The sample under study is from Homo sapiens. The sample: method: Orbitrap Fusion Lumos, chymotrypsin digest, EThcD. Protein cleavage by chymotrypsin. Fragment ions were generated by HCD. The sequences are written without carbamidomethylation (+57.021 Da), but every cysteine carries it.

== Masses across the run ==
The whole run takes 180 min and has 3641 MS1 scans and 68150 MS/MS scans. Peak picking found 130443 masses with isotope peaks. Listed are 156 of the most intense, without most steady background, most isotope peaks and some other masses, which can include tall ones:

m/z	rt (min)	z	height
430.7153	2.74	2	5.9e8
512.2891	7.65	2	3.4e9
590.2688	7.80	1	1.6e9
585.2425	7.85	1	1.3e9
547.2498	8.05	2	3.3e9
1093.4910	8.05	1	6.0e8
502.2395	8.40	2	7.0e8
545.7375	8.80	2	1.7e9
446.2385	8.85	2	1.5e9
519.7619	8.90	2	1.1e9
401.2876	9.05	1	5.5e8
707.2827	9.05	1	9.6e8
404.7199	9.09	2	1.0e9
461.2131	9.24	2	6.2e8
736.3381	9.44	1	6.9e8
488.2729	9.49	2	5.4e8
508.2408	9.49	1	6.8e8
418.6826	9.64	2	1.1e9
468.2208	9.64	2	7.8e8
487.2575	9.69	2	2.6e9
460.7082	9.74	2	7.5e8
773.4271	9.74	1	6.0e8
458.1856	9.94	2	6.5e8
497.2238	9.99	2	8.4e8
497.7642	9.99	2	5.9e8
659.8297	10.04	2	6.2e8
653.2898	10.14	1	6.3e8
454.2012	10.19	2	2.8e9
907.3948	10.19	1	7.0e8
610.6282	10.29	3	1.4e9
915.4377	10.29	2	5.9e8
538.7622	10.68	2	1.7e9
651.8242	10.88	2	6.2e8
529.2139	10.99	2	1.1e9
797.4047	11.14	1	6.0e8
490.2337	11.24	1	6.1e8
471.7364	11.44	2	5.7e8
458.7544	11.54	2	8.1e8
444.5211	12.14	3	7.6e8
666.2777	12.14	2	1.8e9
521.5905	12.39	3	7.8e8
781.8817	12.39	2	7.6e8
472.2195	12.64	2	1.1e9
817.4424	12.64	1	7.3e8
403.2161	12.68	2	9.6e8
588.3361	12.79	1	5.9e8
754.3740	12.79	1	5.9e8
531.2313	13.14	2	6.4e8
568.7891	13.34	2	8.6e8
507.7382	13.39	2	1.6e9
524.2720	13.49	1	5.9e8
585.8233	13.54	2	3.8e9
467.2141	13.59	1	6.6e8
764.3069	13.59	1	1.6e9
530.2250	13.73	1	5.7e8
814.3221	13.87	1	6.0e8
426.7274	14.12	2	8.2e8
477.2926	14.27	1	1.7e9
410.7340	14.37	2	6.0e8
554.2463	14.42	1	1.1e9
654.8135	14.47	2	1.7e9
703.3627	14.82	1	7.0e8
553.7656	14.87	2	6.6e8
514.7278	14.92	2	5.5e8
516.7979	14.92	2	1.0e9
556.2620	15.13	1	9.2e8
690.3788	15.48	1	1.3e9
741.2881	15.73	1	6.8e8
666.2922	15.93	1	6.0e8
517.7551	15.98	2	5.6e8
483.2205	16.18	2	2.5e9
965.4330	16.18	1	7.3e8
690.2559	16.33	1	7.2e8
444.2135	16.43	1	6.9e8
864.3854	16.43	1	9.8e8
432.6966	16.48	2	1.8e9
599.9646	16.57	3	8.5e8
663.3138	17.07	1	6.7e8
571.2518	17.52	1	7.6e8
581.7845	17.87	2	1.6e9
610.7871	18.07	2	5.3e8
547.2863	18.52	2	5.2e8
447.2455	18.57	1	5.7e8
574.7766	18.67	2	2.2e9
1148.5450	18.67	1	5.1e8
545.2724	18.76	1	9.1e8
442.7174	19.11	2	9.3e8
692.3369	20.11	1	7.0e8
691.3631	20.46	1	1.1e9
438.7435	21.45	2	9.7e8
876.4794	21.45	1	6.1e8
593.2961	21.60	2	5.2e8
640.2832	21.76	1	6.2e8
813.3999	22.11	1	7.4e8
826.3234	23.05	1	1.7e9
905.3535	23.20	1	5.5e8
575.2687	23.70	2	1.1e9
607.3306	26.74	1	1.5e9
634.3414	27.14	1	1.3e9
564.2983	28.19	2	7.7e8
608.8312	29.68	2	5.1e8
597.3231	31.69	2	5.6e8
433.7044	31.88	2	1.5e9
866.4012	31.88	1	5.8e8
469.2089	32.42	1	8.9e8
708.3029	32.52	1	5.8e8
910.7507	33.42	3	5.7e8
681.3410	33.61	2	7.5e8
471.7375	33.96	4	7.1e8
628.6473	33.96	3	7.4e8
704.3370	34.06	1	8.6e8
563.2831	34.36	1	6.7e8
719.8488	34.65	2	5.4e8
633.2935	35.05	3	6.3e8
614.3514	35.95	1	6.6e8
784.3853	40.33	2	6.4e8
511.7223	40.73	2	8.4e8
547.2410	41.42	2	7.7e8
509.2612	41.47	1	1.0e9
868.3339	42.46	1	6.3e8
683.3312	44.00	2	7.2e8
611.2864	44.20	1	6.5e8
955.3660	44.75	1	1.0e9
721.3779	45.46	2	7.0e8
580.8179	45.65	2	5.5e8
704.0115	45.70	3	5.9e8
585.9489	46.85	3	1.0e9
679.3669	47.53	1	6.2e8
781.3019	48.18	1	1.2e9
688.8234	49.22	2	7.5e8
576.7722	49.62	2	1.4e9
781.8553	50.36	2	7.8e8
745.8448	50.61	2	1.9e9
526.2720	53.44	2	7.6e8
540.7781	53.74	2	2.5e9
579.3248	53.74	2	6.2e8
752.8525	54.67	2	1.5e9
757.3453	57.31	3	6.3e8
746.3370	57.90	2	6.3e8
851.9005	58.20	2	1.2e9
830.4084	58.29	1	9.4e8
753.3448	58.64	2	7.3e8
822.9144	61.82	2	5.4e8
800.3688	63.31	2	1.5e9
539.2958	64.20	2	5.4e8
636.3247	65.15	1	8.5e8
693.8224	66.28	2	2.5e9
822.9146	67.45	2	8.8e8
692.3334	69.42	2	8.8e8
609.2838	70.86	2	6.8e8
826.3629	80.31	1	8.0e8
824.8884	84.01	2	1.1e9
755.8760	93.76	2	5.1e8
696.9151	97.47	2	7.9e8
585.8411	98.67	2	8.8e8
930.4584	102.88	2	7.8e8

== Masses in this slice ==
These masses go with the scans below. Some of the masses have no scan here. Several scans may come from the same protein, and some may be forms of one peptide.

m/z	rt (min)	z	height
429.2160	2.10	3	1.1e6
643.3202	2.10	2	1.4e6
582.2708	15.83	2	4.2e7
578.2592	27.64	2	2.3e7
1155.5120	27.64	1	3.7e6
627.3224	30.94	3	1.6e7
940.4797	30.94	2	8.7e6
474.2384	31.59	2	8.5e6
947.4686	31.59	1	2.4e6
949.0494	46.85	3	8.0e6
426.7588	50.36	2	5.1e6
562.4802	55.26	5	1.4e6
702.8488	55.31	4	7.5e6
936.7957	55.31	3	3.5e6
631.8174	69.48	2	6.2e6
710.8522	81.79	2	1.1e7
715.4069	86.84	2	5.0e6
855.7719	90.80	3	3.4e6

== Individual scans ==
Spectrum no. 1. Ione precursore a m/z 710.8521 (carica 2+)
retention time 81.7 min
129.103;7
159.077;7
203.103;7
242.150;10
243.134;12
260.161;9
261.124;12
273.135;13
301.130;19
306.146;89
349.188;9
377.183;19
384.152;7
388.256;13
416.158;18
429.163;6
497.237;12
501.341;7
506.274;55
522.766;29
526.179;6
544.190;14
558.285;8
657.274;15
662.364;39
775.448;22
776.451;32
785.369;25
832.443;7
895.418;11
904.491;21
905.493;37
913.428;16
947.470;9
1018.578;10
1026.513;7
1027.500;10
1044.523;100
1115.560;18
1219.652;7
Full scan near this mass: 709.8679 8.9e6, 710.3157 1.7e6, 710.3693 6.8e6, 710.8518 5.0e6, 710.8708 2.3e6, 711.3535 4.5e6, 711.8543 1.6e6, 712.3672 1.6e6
Peaks accounted for: 260.16: y2, 388.26: y3, 501.34: y4, 832.44: y7, 947.47: y8, 1044.52: y9, 522.77: y9^2, 1115.56: y10, 558.29: y10^2, 159.08: b2, 306.15: b3, 377.18: b4, 242.15: y2-H2O, 243.13: y2-NH3, 1026.51: y9-H2O, 1027.50: y9-NH3, 349.19: a4, 429.16: internal PDTD, 544.19: internal PDTDD, 657.27: internal PDTDDL
Interpretation: TGFAPDTDDLKQL, probability 99%
Protein: Complement C3 (C3, P01024)

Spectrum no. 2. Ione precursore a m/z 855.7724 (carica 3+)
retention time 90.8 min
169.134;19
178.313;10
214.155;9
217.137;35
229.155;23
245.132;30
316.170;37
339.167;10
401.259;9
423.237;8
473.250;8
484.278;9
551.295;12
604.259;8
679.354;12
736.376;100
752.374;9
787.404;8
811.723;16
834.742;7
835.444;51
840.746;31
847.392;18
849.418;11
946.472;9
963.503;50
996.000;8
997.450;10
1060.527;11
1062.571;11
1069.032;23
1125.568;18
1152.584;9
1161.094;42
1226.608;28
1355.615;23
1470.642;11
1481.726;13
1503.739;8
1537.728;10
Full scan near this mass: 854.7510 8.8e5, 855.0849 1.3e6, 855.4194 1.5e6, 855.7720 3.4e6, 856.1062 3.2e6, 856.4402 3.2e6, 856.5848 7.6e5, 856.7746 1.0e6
Peaks accounted for: 423.24: y3, 551.30: y4, 679.35: y5, 736.38: y6, 835.44: y7, 963.50: y8, 1062.57: y9, 1537.73: y14, 1069.03: y19^2, 1125.57: y20^2, 1161.09: y21^2, 1226.61: y22^2, 245.13: b2, 316.17: b3, 787.40: b7, 1503.74: b14, 752.37: b14^2, 946.47: y8-NH3, 473.25: y8-H2O^2, 996.00: y18-NH3^2, 1060.53: y19-NH3^2, 1152.58: y21-NH3^2, 217.14: a2
Interpretation: IMAIEQTIKSGSDEVQVGQQRTF, probability 99%
Protein: Complement C3 (C3, P01024)

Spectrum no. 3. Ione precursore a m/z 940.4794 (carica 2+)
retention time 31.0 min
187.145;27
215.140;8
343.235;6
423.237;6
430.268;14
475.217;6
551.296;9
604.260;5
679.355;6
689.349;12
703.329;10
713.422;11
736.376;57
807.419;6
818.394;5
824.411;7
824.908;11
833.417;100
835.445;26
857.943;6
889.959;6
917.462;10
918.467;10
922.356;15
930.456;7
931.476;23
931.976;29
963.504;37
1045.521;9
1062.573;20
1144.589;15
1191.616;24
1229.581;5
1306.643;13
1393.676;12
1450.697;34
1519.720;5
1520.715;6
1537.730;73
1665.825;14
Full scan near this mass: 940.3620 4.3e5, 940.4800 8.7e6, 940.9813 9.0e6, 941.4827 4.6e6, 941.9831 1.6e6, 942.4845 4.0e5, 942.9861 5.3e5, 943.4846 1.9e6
Against scan 2, this peptide measures about 685.35 Da lighter. Shared peaks include scan 2's y3, y4, y5, y6, y7, y8, y9 and y14. Moved by the same mass: scan 2's b14 to 818.39 (b8 here).
Peaks accounted for: 423.24: y3, 551.30: y4, 679.36: y5, 736.38: y6, 835.45: y7, 963.50: y8, 1062.57: y9, 1191.62: y10, 1306.64: y11, 1393.68: y12, 1450.70: y13, 1537.73: y14, 1665.83: y15, 833.42: y15^2, 889.96: y16^2, 215.14: b2, 343.24: b3, 430.27: b4, 689.35: b7, 818.39: b8, 917.46: b9, 1045.52: b10, 1144.59: b11, 807.42: b15^2, 857.94: b16^2, 1519.72: y14-H2O, 1520.72: y14-NH3, 824.41: y15-H2O^2, 824.91: y15-NH3^2, 187.15: a2, 931.48: precursor-H2O^2, 931.98: precursor-NH3^2, 918.47: b9 isotope
Interpretation: TIKSGSDEVQVGQQRTF, probability 99%
Protein: Complement C3 (C3, P01024)

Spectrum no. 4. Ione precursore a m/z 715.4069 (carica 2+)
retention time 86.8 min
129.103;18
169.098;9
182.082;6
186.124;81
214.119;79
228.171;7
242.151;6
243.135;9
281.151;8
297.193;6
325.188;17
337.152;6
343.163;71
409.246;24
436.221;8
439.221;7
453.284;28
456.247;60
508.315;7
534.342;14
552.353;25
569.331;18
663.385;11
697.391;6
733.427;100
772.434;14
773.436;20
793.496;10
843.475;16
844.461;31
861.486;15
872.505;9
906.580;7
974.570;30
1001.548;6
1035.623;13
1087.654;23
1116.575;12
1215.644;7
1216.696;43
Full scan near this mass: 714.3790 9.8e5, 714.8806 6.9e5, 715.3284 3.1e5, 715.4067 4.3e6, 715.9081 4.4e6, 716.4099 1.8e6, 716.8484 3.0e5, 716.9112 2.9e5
Peaks accounted for: 182.08: y1, 281.15: y2, 409.25: y3, 508.32: y4, 733.43: y7, 861.49: y8, 974.57: y9, 1087.65: y10, 1216.70: y11, 214.12: b2, 343.16: b3, 456.25: b4, 569.33: b5, 697.39: b6, 844.46: y8-NH3, 439.22: b4-NH3, 186.12: a2, 228.17: internal VK, 242.15: internal IQ, 243.14: internal EL, 325.19: internal PGAV, 453.28: internal PGAVK, 552.35: internal PGAVKV
Interpretation: NVELIQPGAVKVY, probability 99%
Protein: Complement C3 (C3, P01024)

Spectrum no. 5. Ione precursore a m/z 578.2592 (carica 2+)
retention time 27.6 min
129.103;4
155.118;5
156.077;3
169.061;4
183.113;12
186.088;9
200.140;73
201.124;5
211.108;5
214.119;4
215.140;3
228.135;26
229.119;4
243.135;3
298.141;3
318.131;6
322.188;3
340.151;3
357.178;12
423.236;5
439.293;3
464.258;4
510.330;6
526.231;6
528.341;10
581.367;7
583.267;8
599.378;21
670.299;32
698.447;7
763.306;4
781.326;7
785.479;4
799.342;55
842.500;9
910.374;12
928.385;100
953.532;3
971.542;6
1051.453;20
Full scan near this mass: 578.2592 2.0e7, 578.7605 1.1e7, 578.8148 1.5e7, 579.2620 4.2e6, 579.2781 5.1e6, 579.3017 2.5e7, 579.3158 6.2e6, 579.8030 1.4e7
Peaks accounted for: 322.19: y2, 423.24: y3, 583.27: y4, 670.30: y5, 799.34: y6, 928.39: y7, 228.14: b2, 357.18: b3, 781.33: y6-H2O, 910.37: y7-H2O, 211.11: b2-NH3, 340.15: b3-NH3, 200.14: a2, 215.14: internal LE-CO, 243.14: internal LE
Interpretation: NLEESCTRF, probability 99%
Protein: Complement C3 (C3, P01024)

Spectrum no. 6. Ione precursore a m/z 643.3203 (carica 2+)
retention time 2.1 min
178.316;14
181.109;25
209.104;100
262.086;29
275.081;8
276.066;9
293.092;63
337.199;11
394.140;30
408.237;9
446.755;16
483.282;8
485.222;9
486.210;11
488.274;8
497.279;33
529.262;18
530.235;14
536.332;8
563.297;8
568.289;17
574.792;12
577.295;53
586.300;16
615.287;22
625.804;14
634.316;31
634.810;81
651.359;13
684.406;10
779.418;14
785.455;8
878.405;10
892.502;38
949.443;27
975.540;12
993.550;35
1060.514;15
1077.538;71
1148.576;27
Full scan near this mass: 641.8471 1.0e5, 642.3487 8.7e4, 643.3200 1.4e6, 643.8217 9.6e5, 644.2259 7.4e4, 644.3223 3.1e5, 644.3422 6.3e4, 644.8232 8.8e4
Peaks accounted for: 293.09: y2, 394.14: y3, 878.41: y7, 949.44: y8, 1077.54: y9, 1148.58: y10, 574.79: y10^2, 209.10: b2, 337.20: b3, 408.24: b4, 536.33: b5, 651.36: b6, 779.42: b7, 892.50: b8, 446.76: b8^2, 993.55: b9, 497.28: b9^2, 577.30: b10^2, 275.08: y2-H2O, 276.07: y2-NH3, 1060.51: y9-NH3, 975.54: b9-H2O, 488.27: b9-H2O^2, 568.29: b10-H2O^2, 181.11: a2, 634.32: precursor-H2O^2, 634.81: precursor-NH3^2, 262.09: internal TC
Interpretation: HAKAKDQLTCN, probability 99%
Protein: Complement C3 (C3, P01024)

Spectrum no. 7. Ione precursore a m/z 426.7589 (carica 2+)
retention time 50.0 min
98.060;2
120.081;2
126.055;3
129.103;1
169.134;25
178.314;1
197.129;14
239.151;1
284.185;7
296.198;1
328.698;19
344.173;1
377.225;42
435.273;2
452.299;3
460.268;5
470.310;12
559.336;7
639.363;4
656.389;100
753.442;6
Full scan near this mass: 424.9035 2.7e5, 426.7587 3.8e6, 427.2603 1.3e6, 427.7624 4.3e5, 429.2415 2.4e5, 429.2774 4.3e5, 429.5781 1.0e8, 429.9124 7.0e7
Peaks accounted for: 460.27: y3, 559.34: y4, 656.39: y5, 328.70: y5^2, 753.44: y6, 377.23: y6^2, 197.13: b2, 344.17: y2-NH3, 639.36: y5-NH3, 169.13: a2, 296.20: internal PVV, 452.30: internal PVVR
Interpretation: VPPVVRW, probability 99%
Protein: Complement C3 (C3, P01024)

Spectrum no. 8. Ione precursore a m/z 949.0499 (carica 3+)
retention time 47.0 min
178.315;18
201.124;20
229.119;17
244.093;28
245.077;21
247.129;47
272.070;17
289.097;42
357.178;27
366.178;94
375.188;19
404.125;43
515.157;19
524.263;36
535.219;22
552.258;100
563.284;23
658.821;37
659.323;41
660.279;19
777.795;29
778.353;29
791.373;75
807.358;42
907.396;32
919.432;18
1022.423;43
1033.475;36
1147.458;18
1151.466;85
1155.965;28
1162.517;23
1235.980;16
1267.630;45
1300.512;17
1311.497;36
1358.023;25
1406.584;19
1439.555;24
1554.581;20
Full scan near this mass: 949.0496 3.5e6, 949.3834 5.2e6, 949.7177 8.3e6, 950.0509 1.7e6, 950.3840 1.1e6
Peaks accounted for: 247.13: y2, 375.19: y3, 535.22: y4, 791.37: y6, 919.43: y7, 1033.48: y8, 1162.52: y9, 1406.58: y11, 229.12: b2, 366.18: b3, 552.26: b4, 778.35: b6, 907.40: b7, 1022.42: b8, 1151.47: b9, 1311.50: b10, 1439.56: b11, 1554.58: b12, 777.80: b12^2, 1155.97: b18^2, 1235.98: b19^2, 357.18: y3-H2O, 1300.51: y20-NH3^2, 201.12: a2, 524.26: a4, 244.09: internal QD, 245.08: internal ED, 289.10: internal CQ, 404.13: internal CQD
Interpretation: VEHWPEEDECQDEENQKQCQDL, probability 99%
Protein: Complement C3 (C3, P01024)

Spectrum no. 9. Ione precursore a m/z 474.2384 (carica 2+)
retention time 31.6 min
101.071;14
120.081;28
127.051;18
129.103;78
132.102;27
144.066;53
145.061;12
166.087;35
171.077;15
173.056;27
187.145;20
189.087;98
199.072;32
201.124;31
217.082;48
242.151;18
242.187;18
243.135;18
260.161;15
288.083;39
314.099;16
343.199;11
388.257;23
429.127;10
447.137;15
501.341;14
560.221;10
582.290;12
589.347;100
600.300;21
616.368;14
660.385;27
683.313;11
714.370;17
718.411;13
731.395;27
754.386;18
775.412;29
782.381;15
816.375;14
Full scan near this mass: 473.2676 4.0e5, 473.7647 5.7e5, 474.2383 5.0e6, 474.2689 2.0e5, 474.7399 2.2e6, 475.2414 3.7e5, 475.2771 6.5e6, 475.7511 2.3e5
Against scan 1, this peptide measures about 473.23 Da lighter. Shared peaks include scan 1's y2, y3 and y4.
Peaks accounted for: 132.10: y1, 260.16: y2, 388.26: y3, 501.34: y4, 616.37: y5, 731.40: y6, 217.08: b2, 447.14: b4, 560.22: b5, 816.38: b7, 242.15: y2-H2O, 243.14: y2-NH3, 714.37: y6-NH3, 199.07: b2-H2O, 314.10: b3-H2O, 429.13: b4-H2O, 189.09: a2, 101.07: Imm-Q
Interpretation: DTDDLKQL, probability 99%
Protein: Complement C3 (C3, P01024)

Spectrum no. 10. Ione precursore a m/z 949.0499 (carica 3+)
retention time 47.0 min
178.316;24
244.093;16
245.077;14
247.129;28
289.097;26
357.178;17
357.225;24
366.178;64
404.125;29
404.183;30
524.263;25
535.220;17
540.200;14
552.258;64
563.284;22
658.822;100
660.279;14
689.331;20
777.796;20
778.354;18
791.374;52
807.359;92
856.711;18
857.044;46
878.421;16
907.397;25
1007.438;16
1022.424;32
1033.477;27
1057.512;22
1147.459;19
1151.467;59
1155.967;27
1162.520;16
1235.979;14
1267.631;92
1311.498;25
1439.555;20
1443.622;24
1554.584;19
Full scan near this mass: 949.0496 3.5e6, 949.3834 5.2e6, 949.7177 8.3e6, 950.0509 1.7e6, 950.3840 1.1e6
The same precursor as scan 8 and at about the same time. The peaks in common include that scan's b12^2, b18^2, b19^2, y2, y4, y6, y8 and y9.
Peaks accounted for: 247.13: y2, 535.22: y4, 791.37: y6, 1033.48: y8, 1162.52: y9, 366.18: b3, 552.26: b4, 778.35: b6, 907.40: b7, 1022.42: b8, 1151.47: b9, 1311.50: b10, 1439.56: b11, 1554.58: b12, 777.80: b12^2, 1155.97: b18^2, 1235.98: b19^2, 357.18: y3-H2O, 524.26: a4, 244.09: internal QD, 245.08: internal ED, 289.10: internal CQ, 404.13: internal CQD
Interpretation: VEHWPEEDECQDEENQKQCQDL, probability 99%
Protein: Complement C3 (C3, P01024)

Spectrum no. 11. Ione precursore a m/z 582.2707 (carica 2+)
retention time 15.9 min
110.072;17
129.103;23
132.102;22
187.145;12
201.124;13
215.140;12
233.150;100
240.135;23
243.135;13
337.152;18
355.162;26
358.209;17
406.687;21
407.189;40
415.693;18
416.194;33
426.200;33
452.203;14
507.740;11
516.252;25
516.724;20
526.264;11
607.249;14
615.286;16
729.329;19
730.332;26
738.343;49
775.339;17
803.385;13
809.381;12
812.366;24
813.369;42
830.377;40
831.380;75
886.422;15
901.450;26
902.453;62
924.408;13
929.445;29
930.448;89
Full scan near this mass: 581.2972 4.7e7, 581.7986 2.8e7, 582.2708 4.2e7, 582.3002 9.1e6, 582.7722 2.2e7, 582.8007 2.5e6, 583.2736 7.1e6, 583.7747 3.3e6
Peaks accounted for: 132.10: y1, 526.26: y4, 738.34: y6, 809.38: y7, 924.41: y8, 240.14: b2, 355.16: b3, 426.20: b4, 775.34: b7, 452.20: b8^2, 516.72: b9^2, 243.14: y2-H2O, 337.15: b3-H2O, 607.25: internal PDHQE, 110.07: Imm-H
Interpretation: [Gln->pyro-Glu]-QKDAPDHQEL, probability 99%
Protein: Complement C3 (C3, P01024)

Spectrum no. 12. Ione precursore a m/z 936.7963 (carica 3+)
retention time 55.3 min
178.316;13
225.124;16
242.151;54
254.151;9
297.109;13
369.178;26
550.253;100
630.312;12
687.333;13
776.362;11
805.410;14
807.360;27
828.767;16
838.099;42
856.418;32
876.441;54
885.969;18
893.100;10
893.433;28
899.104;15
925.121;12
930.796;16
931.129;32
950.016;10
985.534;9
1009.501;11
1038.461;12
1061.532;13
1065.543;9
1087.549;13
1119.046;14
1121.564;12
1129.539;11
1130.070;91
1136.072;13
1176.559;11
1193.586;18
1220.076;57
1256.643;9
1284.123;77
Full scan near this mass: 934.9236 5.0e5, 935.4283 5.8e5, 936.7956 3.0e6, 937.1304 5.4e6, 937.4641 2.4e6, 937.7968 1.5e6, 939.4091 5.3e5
Peaks accounted for: 297.11: y2, 550.25: y5, 1038.46: y9, 776.36: y13^2, 1061.53: y18^2, 1119.05: y19^2, 1176.56: y20^2, 1220.08: y21^2, 1284.12: y22^2, 856.42: y22^3, 899.10: y23^3, 242.15: b2, 687.33: b6, 885.97: b15^2, 950.02: b16^2, 985.53: b17^2, 1065.54: b18^2, 1130.07: b19^2, 1256.64: b22^2, 225.12: b2-NH3, 1121.56: b19-NH3^2, 930.80: precursor-H2O^3, 931.13: precursor-NH3^3, 254.15: internal PGV, 369.18: internal PGVD
Interpretation: IQKSDDKVTLEERLDKACEPGVDY, probability 99%
Protein: Complement C3 (C3, P01024)

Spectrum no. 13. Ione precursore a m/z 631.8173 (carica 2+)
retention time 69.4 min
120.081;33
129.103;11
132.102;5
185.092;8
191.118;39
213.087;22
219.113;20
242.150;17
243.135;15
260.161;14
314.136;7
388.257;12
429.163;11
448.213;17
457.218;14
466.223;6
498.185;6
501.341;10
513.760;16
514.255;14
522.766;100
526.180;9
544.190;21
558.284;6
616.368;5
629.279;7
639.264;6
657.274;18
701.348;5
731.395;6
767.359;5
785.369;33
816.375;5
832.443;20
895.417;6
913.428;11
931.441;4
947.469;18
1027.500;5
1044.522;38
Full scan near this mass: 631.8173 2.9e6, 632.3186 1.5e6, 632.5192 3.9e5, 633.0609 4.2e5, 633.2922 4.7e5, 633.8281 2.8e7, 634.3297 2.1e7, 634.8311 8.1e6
Relative to scan 1, this peptide measures about 158.07 Da lighter. Recurring here: that scan's y2, y3, y4, y7, y8, y9, y9^2 and y10^2. Moved by the same mass: that scan's b4 to 219.11 (b2 here).
Peaks accounted for: 132.10: y1, 260.16: y2, 388.26: y3, 501.34: y4, 616.37: y5, 731.40: y6, 832.44: y7, 947.47: y8, 1044.52: y9, 522.77: y9^2, 558.28: y10^2, 219.11: b2, 242.15: y2-H2O, 243.14: y2-NH3, 1027.50: y9-NH3, 513.76: y9-H2O^2, 514.26: y9-NH3^2, 191.12: a2, 185.09: internal PD-CO, 213.09: internal PD, 314.14: internal PDT, 429.16: internal PDTD, 544.19: internal PDTDD, 657.27: internal PDTDDL, 120.08: Imm-F
Interpretation: FAPDTDDLKQL, probability 99%
Protein: Complement C3 (C3, P01024)

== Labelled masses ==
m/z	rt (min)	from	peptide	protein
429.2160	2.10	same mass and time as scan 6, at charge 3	HAKAKDQLTCN	C3
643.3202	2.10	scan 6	HAKAKDQLTCN	C3
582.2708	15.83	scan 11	[Gln->pyro-Glu]-QKDAPDHQEL	C3
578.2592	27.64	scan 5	NLEESCTRF	C3
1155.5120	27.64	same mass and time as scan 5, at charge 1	NLEESCTRF	C3
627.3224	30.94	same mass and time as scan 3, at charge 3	TIKSGSDEVQVGQQRTF	C3
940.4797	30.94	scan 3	TIKSGSDEVQVGQQRTF	C3
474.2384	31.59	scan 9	DTDDLKQL	C3
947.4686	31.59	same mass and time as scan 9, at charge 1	DTDDLKQL	C3
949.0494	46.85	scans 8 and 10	VEHWPEEDECQDEENQKQCQDL	C3
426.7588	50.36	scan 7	VPPVVRW	C3
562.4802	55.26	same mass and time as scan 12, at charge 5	IQKSDDKVTLEERLDKACEPGVDY	C3
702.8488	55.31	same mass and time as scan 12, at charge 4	IQKSDDKVTLEERLDKACEPGVDY	C3
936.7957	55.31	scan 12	IQKSDDKVTLEERLDKACEPGVDY	C3
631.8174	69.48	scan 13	FAPDTDDLKQL	C3
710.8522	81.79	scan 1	TGFAPDTDDLKQL	C3
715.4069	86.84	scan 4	NVELIQPGAVKVY	C3
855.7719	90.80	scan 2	IMAIEQTIKSGSDEVQVGQQRTF	C3

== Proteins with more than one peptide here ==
- Scans 1, 2, 3, 4, 5, 6, 7, 8, 9, 10, 11, 12 and 13: 12 peptides of Complement C3 (C3, P01024). These scans cover residues 1249-1255, 1283-1292, 1349-1359, 1409-1421, 1468-1480, 1484-1492, 1520-1543, 1562-1584 and 1628-1649 of its 1663 residues.